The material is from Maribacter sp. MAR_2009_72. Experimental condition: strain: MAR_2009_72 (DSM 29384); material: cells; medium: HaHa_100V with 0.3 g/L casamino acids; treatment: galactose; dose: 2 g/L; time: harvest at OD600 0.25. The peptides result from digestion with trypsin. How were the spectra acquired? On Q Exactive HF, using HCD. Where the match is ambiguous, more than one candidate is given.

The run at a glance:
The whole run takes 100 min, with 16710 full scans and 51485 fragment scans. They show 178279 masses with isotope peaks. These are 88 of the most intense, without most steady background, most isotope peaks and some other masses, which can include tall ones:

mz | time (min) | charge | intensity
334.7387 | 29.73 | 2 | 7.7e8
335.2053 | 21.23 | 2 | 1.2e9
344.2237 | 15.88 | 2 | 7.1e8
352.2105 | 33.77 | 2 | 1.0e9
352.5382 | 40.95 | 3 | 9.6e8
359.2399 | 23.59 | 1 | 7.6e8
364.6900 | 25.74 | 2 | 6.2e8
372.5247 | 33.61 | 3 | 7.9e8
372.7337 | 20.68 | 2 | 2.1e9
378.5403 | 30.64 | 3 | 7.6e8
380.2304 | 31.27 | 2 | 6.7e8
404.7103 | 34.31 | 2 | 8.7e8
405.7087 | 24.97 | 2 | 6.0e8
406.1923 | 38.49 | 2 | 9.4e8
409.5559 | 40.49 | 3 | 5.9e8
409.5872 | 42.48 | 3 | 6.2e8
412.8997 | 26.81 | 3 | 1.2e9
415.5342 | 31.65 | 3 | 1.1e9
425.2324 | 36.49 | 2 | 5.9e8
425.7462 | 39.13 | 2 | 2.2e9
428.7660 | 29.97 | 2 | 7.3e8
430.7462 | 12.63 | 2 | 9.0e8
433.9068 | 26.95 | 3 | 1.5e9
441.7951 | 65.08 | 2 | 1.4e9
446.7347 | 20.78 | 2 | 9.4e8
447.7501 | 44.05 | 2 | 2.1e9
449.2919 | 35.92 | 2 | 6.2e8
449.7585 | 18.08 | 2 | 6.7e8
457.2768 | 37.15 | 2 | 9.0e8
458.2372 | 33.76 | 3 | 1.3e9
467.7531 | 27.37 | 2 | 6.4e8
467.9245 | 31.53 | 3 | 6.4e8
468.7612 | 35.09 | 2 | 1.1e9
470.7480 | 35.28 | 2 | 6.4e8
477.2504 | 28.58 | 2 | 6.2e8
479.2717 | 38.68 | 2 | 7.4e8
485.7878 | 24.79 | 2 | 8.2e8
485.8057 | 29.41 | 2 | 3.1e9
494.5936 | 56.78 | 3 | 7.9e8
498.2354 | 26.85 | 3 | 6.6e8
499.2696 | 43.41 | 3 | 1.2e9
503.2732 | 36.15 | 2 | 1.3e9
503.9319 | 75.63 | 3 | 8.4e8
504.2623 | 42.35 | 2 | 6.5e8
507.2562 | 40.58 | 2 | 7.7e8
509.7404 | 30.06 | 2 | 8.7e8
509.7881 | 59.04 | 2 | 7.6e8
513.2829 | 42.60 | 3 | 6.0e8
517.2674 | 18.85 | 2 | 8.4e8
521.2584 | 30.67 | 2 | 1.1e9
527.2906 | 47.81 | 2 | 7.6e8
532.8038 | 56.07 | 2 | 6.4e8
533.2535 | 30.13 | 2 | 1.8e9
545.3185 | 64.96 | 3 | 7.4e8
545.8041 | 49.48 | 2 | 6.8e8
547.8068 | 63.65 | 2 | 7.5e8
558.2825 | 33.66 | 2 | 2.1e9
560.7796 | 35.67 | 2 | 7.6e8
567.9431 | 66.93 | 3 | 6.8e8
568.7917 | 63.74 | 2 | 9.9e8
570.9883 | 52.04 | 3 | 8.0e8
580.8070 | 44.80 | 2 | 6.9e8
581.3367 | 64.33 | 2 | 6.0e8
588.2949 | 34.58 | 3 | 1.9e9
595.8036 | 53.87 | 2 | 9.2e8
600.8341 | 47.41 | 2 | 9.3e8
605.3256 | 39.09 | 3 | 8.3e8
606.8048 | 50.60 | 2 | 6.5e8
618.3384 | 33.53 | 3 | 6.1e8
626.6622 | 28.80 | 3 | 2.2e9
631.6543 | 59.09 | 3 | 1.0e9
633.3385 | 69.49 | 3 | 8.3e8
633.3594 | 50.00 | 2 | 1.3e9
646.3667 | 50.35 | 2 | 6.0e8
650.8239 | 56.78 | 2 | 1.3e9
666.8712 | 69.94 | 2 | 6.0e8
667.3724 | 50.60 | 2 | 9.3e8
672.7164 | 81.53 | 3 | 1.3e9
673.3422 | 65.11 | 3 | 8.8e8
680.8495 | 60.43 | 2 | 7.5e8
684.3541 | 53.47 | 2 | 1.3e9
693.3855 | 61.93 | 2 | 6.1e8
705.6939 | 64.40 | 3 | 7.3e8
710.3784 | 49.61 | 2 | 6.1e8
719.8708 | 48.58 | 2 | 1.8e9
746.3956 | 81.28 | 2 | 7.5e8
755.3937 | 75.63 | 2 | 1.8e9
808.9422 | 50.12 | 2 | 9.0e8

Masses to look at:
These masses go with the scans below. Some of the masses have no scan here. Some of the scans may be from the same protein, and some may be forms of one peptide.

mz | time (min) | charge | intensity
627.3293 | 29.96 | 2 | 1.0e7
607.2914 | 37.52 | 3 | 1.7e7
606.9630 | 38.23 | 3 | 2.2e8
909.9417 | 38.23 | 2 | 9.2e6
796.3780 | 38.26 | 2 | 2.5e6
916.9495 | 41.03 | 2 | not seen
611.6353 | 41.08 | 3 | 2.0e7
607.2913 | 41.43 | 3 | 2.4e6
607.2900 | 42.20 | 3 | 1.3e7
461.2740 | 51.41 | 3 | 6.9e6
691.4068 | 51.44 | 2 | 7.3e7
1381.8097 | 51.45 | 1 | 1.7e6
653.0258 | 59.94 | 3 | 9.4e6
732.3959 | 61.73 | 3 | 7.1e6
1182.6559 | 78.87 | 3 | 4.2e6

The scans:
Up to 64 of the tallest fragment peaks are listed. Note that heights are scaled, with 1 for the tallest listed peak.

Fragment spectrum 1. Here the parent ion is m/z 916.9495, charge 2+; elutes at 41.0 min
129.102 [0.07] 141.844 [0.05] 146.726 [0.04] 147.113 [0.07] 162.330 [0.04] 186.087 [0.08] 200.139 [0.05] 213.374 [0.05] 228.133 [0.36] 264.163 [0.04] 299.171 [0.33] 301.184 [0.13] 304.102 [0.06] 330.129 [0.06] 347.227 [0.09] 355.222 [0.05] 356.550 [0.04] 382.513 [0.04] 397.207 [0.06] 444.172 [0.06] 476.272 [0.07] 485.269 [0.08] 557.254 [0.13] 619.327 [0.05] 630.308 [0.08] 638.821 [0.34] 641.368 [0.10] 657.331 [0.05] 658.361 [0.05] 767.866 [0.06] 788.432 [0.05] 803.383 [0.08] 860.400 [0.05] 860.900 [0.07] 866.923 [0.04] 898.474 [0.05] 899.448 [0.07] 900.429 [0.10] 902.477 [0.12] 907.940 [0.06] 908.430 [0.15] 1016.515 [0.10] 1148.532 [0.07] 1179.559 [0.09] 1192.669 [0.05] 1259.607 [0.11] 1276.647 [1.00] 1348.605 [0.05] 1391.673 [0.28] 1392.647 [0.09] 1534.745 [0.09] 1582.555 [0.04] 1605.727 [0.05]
Assignments:
  147.113 y1
  301.184 y3
  485.269 y5
  641.368 y6
  788.432 y7
  902.477 y8
  1016.515 y9
  1276.647 y11
  638.821 y11(2+)
  1391.673 y12
  1534.745 y13
  767.866 y13(2+)
  1605.727 y14
  803.383 y14(2+)
  860.400 y15(2+)
  228.133 b2
  299.171 b3
  557.254 b5
  1348.605 b11
  129.102 y1-H2O
  1259.607 y11-NH3
  630.308 y11-NH3(2+)
  200.139 a2
  907.940 p-H2O(2+)
  908.430 p-NH3(2+)
  186.087 internal NA
  330.129 internal AE[Methyl]D
  444.172 internal NAE[Methyl]D
  860.900 y15(2+) isotope
Candidates:
  INAE[Methyl]DPYNNFRPSPGK: probable
From: Biotin carboxylase (SAMN05192540_1047, A0A1H4KRU4, Maribacter dokdonensis)

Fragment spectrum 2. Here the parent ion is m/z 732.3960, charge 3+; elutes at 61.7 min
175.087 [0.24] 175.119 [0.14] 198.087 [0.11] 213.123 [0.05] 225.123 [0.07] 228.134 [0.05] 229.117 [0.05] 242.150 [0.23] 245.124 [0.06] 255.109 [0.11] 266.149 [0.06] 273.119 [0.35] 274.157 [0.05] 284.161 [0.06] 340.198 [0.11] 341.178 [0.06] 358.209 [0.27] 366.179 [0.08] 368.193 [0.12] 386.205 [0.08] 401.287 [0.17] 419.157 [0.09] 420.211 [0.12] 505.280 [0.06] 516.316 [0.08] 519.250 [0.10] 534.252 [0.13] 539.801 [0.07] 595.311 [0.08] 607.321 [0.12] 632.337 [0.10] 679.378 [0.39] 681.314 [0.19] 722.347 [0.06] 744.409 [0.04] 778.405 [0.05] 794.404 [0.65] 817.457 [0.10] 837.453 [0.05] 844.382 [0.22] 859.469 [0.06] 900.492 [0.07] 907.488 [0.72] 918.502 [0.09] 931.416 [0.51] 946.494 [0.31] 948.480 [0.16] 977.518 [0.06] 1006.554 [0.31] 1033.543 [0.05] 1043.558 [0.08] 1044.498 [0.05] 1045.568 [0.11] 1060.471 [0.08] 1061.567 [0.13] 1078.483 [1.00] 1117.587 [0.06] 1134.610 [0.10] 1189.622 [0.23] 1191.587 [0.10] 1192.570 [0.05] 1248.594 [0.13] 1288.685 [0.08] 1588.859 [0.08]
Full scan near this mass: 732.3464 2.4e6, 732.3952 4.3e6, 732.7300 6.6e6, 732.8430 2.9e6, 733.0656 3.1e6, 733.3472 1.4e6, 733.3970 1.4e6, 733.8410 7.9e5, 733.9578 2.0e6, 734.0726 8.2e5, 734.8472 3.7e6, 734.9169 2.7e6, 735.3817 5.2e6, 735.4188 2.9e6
Assignments:
  175.119 y1
  401.287 y3
  516.316 y4
  679.378 y5
  794.404 y6
  907.488 y7
  1006.554 y8
  1134.610 y9
  1588.859 y13
  977.518 y16(2+)
  242.150 b2
  607.321 b5
  817.457 b7
  918.502 b8
  1061.567 b9
  1189.622 b10
  595.311 b10(2+)
  1288.685 b11
  1117.587 y9-NH3
  225.123 b2-NH3
  900.492 b8-H2O
  1043.558 b9-H2O
  228.134 internal QV
  229.117 internal VE
  366.179 internal VEH
Candidates:
  IQVEHPITE[Methyl]QVIDYDLIR: probable
From: Biotin carboxylase (SAMN05192540_1047, A0A1H4KRU4, Maribacter dokdonensis)

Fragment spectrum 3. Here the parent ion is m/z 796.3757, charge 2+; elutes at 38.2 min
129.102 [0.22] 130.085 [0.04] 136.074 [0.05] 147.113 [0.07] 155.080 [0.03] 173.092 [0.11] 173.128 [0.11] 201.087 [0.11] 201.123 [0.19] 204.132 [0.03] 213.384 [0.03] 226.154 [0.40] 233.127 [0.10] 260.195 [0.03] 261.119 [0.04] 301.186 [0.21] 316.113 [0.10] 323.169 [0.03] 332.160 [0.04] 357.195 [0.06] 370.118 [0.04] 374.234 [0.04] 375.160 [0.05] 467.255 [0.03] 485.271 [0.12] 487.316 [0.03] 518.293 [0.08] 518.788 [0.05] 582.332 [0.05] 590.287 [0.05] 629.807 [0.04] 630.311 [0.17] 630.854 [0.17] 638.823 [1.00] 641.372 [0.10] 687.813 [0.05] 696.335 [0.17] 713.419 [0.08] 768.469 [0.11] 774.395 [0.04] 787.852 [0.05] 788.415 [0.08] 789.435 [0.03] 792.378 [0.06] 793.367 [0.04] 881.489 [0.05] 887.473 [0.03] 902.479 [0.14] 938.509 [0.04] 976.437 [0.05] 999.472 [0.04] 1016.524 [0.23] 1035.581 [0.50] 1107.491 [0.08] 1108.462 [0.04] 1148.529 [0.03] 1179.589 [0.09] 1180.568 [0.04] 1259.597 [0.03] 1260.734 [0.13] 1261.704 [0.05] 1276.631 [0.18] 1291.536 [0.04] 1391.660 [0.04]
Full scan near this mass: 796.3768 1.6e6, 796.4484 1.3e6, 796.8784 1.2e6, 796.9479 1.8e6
Relative to scan 1, the neutral mass is about 241.15 Da lighter. Recurring here: that scan's y3, y5, y6, y8, y9, y11, y11(2+) and y12. Moved by the same mass: that scan's b5 to 316.113 (b3 here).
Assignments:
  147.113 y1
  204.132 y2
  301.186 y3
  485.271 y5
  641.372 y6
  902.479 y8
  1016.524 y9
  1179.589 y10
  1276.631 y11
  638.823 y11(2+)
  1391.660 y12
  696.335 y12(2+)
  201.087 b2
  316.113 b3
  1107.491 b9
  129.102 y1-H2O
  130.085 y1-NH3
  467.255 y5-H2O
  1259.597 y11-NH3
  630.311 y11-NH3(2+)
  687.813 y12-NH3(2+)
  173.092 a2
  787.852 p-NH3(2+)
  155.080 internal PG
  792.378 internal PYNNFR
  136.074 Y immonium
Candidates:
  AEDPYNNFRPSPGK: confident
From: Biotin carboxylase (SAMN05192540_1047, A0A1H4KRU4, Maribacter dokdonensis)

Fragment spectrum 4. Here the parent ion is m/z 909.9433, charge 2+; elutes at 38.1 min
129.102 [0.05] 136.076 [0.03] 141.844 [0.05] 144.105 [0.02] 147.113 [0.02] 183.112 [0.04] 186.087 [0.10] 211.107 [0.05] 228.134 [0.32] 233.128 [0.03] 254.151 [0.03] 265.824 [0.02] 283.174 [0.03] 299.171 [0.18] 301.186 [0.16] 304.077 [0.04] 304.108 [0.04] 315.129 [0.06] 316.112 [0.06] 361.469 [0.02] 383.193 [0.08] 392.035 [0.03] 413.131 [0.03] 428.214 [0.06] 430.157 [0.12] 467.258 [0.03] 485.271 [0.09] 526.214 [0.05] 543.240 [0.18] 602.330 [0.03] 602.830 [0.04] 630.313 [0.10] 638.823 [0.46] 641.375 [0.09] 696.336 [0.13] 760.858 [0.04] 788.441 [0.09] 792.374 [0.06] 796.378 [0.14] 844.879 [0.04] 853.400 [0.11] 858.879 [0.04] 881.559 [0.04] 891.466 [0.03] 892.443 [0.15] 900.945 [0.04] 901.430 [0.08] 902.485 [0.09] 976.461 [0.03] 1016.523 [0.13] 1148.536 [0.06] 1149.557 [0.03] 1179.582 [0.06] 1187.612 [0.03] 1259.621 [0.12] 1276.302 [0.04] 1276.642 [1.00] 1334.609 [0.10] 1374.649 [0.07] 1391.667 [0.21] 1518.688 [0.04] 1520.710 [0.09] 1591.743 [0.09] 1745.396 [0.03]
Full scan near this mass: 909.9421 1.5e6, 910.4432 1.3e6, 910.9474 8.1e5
Against scan 1, this peptide measures about 14.01 Da lighter. Recurring here: that scan's y5, y6, y7, y8, y9, y11, y11(2+) and y12. Shifted by that mass, divided by the ion's charge: scan 1's b5 to 543.240, b11 to 1334.609, y13 to 1520.710, y13(2+) to 760.858, y14 to 1591.743.
Assignments:
  147.113 y1
  301.186 y3
  485.271 y5
  641.375 y6
  788.441 y7
  902.485 y8
  1016.523 y9
  1179.582 y10
  1276.642 y11
  638.823 y11(2+)
  1391.667 y12
  696.336 y12(2+)
  1520.710 y13
  760.858 y13(2+)
  1591.743 y14
  796.378 y14(2+)
  853.400 y15(2+)
  228.134 b2
  299.171 b3
  428.214 b4
  543.240 b5
  1334.609 b11
  1518.688 b13
  129.102 y1-H2O
  283.174 y3-H2O
  467.258 y5-H2O
  1259.621 y11-NH3
  630.313 y11-NH3(2+)
  1374.649 y12-NH3
  844.879 y15-NH3(2+)
  211.107 b2-NH3
  526.214 b5-NH3
  901.430 p-NH3(2+)
  186.087 internal NA
  315.129 internal NAE
  316.112 internal AED
  430.157 internal NAED
  792.374 internal PYNNFR
  136.076 Y immonium
Candidates:
  INAEDPYNNFRPSPGK: confident
From: Biotin carboxylase (SAMN05192540_1047, A0A1H4KRU4, Maribacter dokdonensis)

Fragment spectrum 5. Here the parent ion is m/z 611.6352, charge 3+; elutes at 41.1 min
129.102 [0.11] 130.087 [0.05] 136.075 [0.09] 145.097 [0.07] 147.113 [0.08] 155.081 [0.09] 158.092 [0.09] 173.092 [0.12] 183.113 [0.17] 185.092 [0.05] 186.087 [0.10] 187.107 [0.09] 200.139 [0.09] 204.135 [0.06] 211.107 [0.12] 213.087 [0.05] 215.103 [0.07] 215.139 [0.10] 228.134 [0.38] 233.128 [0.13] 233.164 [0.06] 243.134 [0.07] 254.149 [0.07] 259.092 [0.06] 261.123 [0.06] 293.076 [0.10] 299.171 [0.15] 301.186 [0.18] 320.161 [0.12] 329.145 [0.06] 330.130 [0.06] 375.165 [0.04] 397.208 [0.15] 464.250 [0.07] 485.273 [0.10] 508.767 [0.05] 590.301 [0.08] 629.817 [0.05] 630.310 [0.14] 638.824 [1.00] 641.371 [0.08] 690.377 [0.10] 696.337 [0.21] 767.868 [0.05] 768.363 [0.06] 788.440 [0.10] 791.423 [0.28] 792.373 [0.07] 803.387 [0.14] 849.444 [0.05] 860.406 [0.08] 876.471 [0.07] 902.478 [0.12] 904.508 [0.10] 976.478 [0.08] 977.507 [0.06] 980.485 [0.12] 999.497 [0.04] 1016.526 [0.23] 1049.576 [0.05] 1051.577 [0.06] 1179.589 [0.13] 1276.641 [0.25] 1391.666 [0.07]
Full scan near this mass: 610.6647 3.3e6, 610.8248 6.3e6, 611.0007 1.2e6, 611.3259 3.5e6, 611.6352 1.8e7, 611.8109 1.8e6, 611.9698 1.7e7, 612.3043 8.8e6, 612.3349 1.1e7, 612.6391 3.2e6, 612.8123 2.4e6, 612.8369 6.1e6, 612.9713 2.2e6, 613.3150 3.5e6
The same neutral mass as scan 1, in a different charge state and at about the same time. Shared peaks include scan 1's y8, y9, y11, y11(2+), y12, y13(2+), y14(2+) and y15(2+).
Assignments:
  147.113 y1
  204.135 y2
  301.186 y3
  485.273 y5
  641.371 y6
  788.440 y7
  902.478 y8
  1016.526 y9
  508.767 y9(2+)
  1179.589 y10
  590.301 y10(2+)
  1276.641 y11
  638.824 y11(2+)
  1391.666 y12
  696.337 y12(2+)
  767.868 y13(2+)
  803.387 y14(2+)
  860.406 y15(2+)
  228.134 b2
  299.171 b3
  129.102 y1-H2O
  130.087 y1-NH3
  187.107 y2-NH3
  999.497 y9-NH3
  629.817 y11-H2O(2+)
  630.310 y11-NH3(2+)
  211.107 b2-NH3
  200.139 a2
  155.081 internal PG
  158.092 internal NA-CO
  185.092 internal PS
  186.087 internal NA
  213.087 internal DP
  215.103 internal AE[Methyl]
  233.128 internal PY-CO
  259.092 internal E[Methyl]D
  261.123 internal PY
  329.145 internal NAE[Methyl]
  330.130 internal AE[Methyl]D
  375.165 internal PYN
  792.373 internal PYNNFR
  136.075 Y immonium
  768.363 y13(2+) isotope
Candidates:
  INAE[Methyl]DPYNNFRPSPGK: probable
From: Biotin carboxylase (SAMN05192540_1047, A0A1H4KRU4, Maribacter dokdonensis)

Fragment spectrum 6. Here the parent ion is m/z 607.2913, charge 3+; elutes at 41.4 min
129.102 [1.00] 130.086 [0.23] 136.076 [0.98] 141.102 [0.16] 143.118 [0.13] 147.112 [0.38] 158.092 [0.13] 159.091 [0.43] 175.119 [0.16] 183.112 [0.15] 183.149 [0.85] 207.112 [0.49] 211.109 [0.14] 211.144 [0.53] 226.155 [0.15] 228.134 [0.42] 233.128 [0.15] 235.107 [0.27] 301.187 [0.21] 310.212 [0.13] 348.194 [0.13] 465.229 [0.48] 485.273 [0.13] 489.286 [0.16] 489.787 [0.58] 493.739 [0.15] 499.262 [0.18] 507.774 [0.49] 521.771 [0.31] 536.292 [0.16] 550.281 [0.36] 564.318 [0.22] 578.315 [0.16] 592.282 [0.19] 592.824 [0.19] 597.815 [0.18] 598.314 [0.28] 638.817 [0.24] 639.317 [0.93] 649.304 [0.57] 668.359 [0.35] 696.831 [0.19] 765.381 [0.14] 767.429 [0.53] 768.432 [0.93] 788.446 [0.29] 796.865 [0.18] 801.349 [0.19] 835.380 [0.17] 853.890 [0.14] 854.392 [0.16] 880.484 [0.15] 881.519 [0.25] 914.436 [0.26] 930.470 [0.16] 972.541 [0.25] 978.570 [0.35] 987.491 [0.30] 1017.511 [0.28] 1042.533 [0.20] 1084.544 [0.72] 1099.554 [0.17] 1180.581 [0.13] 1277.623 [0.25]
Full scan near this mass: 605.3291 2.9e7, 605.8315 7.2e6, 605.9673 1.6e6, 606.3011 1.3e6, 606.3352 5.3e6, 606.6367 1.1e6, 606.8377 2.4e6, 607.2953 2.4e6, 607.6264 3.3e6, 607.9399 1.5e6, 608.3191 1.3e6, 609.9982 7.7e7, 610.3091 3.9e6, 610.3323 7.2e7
Relative to scan 4, this peptide measures about 0.98 Da heavier. Shared peaks include scan 4's b2, y1, y3, y5 and y7. Shifted by that mass, divided by the ion's charge: that scan's y9 to 1017.511, y10 to 1180.581, y11 to 1277.623, y11(2+) to 639.317, y12(2+) to 696.831.
Assignments:
  147.112 y1
  301.187 y3
  485.273 y5
  788.446 y7
  1017.511 y9
  1180.581 y10
  1277.623 y11
  639.317 y11(2+)
  696.831 y12(2+)
  796.865 y14(2+)
  853.890 y15(2+)
  228.134 b2
  129.102 y1-H2O
  130.086 y1-NH3
  211.109 b2-NH3
  136.076 Y immonium
  854.392 y15(2+) isotope
Candidates:
  INAEDPYNN[Deamidated]FRPSPGK: likely
  INAEDPYN[Deamidated]NFRPSPGK: unlikely
From: Biotin carboxylase (SAMN05192540_1047, A0A1H4KRU4, Maribacter dokdonensis)

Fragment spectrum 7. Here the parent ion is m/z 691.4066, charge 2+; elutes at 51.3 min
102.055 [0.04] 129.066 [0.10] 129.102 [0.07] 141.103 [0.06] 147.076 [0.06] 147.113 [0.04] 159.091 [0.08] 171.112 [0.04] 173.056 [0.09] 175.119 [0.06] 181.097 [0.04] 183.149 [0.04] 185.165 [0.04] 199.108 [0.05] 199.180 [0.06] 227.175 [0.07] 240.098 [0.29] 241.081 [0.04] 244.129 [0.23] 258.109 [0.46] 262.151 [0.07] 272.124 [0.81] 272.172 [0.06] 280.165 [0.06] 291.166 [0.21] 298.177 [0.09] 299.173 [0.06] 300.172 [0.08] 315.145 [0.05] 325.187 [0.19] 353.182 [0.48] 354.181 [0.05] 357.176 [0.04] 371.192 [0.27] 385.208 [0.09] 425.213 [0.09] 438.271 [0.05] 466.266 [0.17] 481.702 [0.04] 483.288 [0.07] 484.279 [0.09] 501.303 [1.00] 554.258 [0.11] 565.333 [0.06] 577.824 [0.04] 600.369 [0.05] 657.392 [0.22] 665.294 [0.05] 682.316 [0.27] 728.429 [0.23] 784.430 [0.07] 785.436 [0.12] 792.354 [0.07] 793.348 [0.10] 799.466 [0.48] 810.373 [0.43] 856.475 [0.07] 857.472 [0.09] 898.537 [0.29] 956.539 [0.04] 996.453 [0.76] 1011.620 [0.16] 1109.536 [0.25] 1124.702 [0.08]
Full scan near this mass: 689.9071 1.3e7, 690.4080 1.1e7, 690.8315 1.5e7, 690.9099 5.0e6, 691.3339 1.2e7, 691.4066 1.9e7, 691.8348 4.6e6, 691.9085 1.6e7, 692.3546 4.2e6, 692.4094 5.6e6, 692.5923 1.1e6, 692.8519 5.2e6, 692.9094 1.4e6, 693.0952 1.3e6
Assignments:
  147.113 y1
  291.166 y3
  501.303 y5
  600.369 y6
  657.392 y7
  728.429 y8
  799.466 y9
  898.537 y10
  1011.620 y11
  1124.702 y12
  258.109 b2
  371.192 b3
  484.279 b4
  129.102 y1-H2O
  483.288 y5-H2O
  240.098 b2-H2O
  241.081 b2-NH3
  353.182 b3-H2O
  466.266 b4-H2O
  565.333 b5-H2O
  102.055 a1
  129.066 internal AG
  171.112 internal VA
  199.180 internal IL-CO
  227.175 internal IL
  280.165 internal PIS-H2O
  298.177 internal PIS
  299.173 internal VAAG
  325.187 internal AGVP
Candidates:
  EQILVAAGVPISGK: confident
From: Biotin carboxylase (SAMN05192540_1047, A0A1H4KRU4, Maribacter dokdonensis)

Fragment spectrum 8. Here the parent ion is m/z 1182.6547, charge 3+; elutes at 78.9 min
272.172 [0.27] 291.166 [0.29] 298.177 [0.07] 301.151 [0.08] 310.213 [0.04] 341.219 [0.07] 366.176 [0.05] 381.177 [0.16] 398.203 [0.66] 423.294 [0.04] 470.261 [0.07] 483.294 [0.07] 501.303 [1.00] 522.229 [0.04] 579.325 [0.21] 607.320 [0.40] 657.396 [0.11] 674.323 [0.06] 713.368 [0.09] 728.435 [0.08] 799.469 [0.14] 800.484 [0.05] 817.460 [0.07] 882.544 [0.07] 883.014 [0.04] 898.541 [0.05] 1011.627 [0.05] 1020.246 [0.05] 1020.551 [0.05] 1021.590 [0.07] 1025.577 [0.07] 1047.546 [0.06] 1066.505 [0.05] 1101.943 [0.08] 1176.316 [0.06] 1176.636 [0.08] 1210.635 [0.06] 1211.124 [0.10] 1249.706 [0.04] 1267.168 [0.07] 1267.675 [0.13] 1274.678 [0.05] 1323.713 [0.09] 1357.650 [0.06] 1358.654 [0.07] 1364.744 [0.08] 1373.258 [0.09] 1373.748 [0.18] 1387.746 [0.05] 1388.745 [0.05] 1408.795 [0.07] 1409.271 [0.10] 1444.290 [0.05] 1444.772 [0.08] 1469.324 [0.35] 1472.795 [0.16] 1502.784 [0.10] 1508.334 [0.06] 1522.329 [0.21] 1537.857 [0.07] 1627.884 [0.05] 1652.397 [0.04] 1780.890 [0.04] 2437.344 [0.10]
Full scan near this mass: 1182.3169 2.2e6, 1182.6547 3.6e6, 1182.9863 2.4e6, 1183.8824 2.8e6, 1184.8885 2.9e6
Assignments:
  291.166 y3
  501.303 y5
  657.396 y7
  728.435 y8
  799.469 y9
  898.541 y10
  1011.627 y11
  882.544 y17(2+)
  1021.590 y19(2+)
  1469.324 y27(2+)
  1537.857 y28(2+)
  341.219 b3
  470.261 b4
  607.320 b5
  817.460 b7
  1047.546 b9
  1274.678 b11
  1387.746 b12
  1502.784 b13
  1780.890 b15
  1210.635 b20(2+)
  1267.168 b21(2+)
  1323.713 b22(2+)
  1373.258 b23(2+)
  1444.290 b25(2+)
  1472.795 b26(2+)
  1522.329 b27(2+)
  483.294 y5-H2O
  1364.744 b23-NH3(2+)
  579.325 a5
  1176.316 p-NH3(3+)
  298.177 internal PIS
  310.213 internal VPI
  366.176 internal VEH
  1267.675 b21(2+) isotope
  1373.748 b23(2+) isotope
  1388.745 b12 isotope
Candidates:
  IQVEHPITEQVIDYDLIREQILVAAGVPISGK at M+2: confident
From: Biotin carboxylase (SAMN05192540_1047, A0A1H4KRU4, Maribacter dokdonensis)

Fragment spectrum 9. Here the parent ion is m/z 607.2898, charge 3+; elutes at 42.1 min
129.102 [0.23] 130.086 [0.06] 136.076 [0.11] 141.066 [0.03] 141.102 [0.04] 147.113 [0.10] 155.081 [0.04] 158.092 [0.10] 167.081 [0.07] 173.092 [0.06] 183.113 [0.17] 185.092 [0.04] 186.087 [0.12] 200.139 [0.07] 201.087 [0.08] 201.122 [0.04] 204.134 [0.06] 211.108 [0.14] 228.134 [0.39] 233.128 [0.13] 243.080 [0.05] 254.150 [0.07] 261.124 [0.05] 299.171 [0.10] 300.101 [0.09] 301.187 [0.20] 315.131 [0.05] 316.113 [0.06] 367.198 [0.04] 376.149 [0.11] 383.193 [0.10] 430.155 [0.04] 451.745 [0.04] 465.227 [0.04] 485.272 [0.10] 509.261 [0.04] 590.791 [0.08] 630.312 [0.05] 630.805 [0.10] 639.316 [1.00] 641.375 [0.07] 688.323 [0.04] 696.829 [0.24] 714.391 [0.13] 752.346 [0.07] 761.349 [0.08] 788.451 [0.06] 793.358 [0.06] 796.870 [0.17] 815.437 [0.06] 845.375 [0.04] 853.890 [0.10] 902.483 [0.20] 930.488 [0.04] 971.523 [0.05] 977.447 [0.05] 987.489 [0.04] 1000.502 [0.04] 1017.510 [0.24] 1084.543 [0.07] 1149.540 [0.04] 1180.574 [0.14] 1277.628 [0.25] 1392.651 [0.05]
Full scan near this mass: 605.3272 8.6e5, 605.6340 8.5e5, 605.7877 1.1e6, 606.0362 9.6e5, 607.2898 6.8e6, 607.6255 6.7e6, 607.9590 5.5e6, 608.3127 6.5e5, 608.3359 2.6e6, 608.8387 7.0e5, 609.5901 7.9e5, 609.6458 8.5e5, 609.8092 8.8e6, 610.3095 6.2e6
Compared with scan 4, this peptide measures about 0.98 Da heavier. Shared peaks include scan 4's b2, b3, y1, y3, y5, y6 and y8. Moved by the same mass, divided by the ion's charge: that scan's y9 to 1017.510, y10 to 1180.574, y11 to 1277.628, y11(2+) to 639.316, y12 to 1392.651.
Assignments:
  147.113 y1
  204.134 y2
  301.187 y3
  485.272 y5
  641.375 y6
  902.483 y8
  451.745 y8(2+)
  1017.510 y9
  509.261 y9(2+)
  1180.574 y10
  590.791 y10(2+)
  1277.628 y11
  639.316 y11(2+)
  1392.651 y12
  696.829 y12(2+)
  761.349 y13(2+)
  796.870 y14(2+)
  853.890 y15(2+)
  228.134 b2
  299.171 b3
  129.102 y1-H2O
  130.086 y1-NH3
  630.312 y11-H2O(2+)
  630.805 y11-NH3(2+)
  688.323 y12-NH3(2+)
  752.346 y13-H2O(2+)
  845.375 y15-NH3(2+)
  211.108 b2-NH3
  200.139 a2
  155.081 internal PG
  158.092 internal NA-CO
  167.081 internal PS-H2O
  173.092 internal AE-CO
  185.092 internal PS
  186.087 internal NA
  201.087 internal AE
  233.128 internal PY-CO
  261.124 internal PY
  315.131 internal NAE
  316.113 internal AED
  376.149 internal DPY
  430.155 internal NAED
  793.358 internal PYN[Deamidated]NFR
  136.076 Y immonium
Candidates:
  INAEDPYN[Deamidated]NFRPSPGK: confident
From: Biotin carboxylase (SAMN05192540_1047, A0A1H4KRU4, Maribacter dokdonensis)

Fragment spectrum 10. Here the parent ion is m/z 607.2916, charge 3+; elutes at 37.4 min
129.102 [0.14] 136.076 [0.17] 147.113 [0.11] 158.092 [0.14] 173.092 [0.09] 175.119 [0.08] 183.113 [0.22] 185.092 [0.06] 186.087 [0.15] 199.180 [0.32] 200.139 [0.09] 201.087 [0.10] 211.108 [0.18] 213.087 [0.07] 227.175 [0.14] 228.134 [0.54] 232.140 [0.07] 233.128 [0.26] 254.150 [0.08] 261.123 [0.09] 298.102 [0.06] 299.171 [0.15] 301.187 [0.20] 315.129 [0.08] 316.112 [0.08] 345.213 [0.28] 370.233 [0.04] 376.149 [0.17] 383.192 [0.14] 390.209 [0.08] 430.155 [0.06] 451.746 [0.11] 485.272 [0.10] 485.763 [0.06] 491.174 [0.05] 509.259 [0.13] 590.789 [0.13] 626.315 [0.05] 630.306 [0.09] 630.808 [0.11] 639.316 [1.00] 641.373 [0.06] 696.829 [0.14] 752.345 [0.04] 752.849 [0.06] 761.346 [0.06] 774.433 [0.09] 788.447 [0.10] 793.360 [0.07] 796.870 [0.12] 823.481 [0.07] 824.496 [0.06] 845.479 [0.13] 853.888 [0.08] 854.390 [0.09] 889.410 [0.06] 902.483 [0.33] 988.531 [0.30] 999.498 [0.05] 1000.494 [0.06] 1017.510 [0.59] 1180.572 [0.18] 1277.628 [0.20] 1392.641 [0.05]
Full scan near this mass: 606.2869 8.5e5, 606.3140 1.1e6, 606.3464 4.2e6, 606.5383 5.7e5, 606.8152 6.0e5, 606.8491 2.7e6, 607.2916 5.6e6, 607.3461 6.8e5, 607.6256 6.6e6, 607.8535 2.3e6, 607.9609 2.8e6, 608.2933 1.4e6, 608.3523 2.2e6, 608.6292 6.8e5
Same precursor as scan 9, but 5 min earlier. Recurring here: that scan's y10(2+), y11, y11(2+), y12, y12(2+), y13(2+), y14(2+) and y15(2+).
Assignments:
  147.113 y1
  301.187 y3
  485.272 y5
  641.373 y6
  788.447 y7
  902.483 y8
  451.746 y8(2+)
  1017.510 y9
  509.259 y9(2+)
  1180.572 y10
  590.789 y10(2+)
  1277.628 y11
  639.316 y11(2+)
  1392.641 y12
  696.829 y12(2+)
  761.346 y13(2+)
  796.870 y14(2+)
  853.888 y15(2+)
  228.134 b2
  299.171 b3
  129.102 y1-H2O
  999.498 y9-H2O
  630.306 y11-H2O(2+)
  630.808 y11-NH3(2+)
  752.345 y13-H2O(2+)
  211.108 b2-NH3
  200.139 a2
  158.092 internal NA-CO
  173.092 internal AE-CO
  185.092 internal PS
  186.087 internal NA
  201.087 internal AE
  213.087 internal DP
  233.128 internal PY-CO
  261.123 internal PY
  298.102 internal AED-H2O
  315.129 internal NAE
  316.112 internal AED
  376.149 internal DPY
  430.155 internal NAED
  491.174 internal DPYN[Deamidated]
  793.360 internal PYN[Deamidated]NFR
  136.076 Y immonium
  752.849 y13-H2O(2+) isotope
  854.390 y15(2+) isotope
  1000.494 y9-H2O isotope
Candidates:
  INAEDPYN[Deamidated]NFRPSPGK: confident
From: Biotin carboxylase (SAMN05192540_1047, A0A1H4KRU4, Maribacter dokdonensis)

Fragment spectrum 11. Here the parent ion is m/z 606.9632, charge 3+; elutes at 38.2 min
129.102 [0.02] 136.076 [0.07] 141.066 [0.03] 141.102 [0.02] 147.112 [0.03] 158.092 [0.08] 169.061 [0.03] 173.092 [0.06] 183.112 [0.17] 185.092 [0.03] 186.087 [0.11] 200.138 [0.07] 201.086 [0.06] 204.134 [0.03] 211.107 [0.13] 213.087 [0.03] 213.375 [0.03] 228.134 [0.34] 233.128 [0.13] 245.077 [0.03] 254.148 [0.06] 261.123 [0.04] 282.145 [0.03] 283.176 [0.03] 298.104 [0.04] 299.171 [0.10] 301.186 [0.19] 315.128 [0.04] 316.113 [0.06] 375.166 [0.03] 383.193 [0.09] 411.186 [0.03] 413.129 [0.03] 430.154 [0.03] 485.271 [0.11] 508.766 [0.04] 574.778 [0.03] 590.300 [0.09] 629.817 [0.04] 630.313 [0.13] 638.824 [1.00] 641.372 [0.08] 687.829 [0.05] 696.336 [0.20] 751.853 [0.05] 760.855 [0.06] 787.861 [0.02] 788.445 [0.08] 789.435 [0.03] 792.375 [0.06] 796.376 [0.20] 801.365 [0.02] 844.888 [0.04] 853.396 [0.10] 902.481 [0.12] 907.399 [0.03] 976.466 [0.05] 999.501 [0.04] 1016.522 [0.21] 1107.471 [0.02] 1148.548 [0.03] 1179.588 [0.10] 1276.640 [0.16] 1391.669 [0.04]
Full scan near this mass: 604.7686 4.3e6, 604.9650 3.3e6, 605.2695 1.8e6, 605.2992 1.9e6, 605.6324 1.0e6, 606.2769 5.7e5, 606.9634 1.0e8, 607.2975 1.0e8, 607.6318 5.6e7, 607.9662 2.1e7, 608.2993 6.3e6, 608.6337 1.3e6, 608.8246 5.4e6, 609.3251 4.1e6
The same neutral mass as scan 4, at another charge and at about the same time. The peaks in common include that scan's y10, y11, y11(2+), y12, y12(2+), y13(2+), y14(2+) and y15(2+).
Assignments:
  147.112 y1
  204.134 y2
  301.186 y3
  485.271 y5
  641.372 y6
  788.445 y7
  902.481 y8
  1016.522 y9
  508.766 y9(2+)
  1179.588 y10
  590.300 y10(2+)
  1276.640 y11
  638.824 y11(2+)
  1391.669 y12
  696.336 y12(2+)
  760.855 y13(2+)
  796.376 y14(2+)
  853.396 y15(2+)
  228.134 b2
  299.171 b3
  129.102 y1-H2O
  283.176 y3-H2O
  999.501 y9-NH3
  629.817 y11-H2O(2+)
  630.313 y11-NH3(2+)
  687.829 y12-NH3(2+)
  751.853 y13-H2O(2+)
  787.861 y14-NH3(2+)
  844.888 y15-NH3(2+)
  211.107 b2-NH3
  282.145 b3-NH3
  411.186 b4-NH3
  200.138 a2
  158.092 internal NA-CO
  173.092 internal AE-CO
  185.092 internal PS
  186.087 internal NA
  201.086 internal AE
  213.087 internal DP
  233.128 internal PY-CO
  245.077 internal ED
  261.123 internal PY
  298.104 internal AED-H2O
  315.128 internal NAE
  316.113 internal AED
  375.166 internal PYN
  430.154 internal NAED
  792.375 internal PYNNFR
  136.076 Y immonium
Candidates:
  INAEDPYNNFRPSPGK: confident
From: Biotin carboxylase (SAMN05192540_1047, A0A1H4KRU4, Maribacter dokdonensis)

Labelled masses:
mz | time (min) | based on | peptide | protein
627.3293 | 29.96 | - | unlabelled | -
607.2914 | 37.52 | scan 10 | INAEDPYN[Deamidated]NFRPSPGK | Biotin carboxylase (A0A1H4KRU4)
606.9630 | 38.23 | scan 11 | INAEDPYNNFRPSPGK | Biotin carboxylase (A0A1H4KRU4)
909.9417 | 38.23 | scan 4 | INAEDPYNNFRPSPGK | Biotin carboxylase (A0A1H4KRU4)
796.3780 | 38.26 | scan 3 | AEDPYNNFRPSPGK | Biotin carboxylase (A0A1H4KRU4)
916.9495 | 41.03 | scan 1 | INAE[Methyl]DPYNNFRPSPGK | Biotin carboxylase (A0A1H4KRU4)
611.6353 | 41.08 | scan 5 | INAE[Methyl]DPYNNFRPSPGK | Biotin carboxylase (A0A1H4KRU4)
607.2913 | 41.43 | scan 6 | INAEDPYNN[Deamidated]FRPSPGK (site uncertain) | Biotin carboxylase (A0A1H4KRU4)
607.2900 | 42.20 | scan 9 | INAEDPYN[Deamidated]NFRPSPGK | Biotin carboxylase (A0A1H4KRU4)
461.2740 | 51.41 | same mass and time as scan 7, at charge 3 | EQILVAAGVPISGK | Biotin carboxylase (A0A1H4KRU4)
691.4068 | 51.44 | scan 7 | EQILVAAGVPISGK | Biotin carboxylase (A0A1H4KRU4)
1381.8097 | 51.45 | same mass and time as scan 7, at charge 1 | EQILVAAGVPISGK | Biotin carboxylase (A0A1H4KRU4)
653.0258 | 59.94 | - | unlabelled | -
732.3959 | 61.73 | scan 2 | IQVEHPITE[Methyl]QVIDYDLIR | Biotin carboxylase (A0A1H4KRU4)
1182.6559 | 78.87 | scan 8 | IQVEHPITEQVIDYDLIREQILVAAGVPISGK at M+2 | Biotin carboxylase (A0A1H4KRU4)

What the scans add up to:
- Scans 1, 2, 3, 4, 5, 6, 7, 8, 9, 10 and 11: 5 peptides of Biotin carboxylase (SAMN05192540_1047, A0A1H4KRU4, Maribacter dokdonensis). These scans cover residues 293-324 and 337-352 of its 450 residues.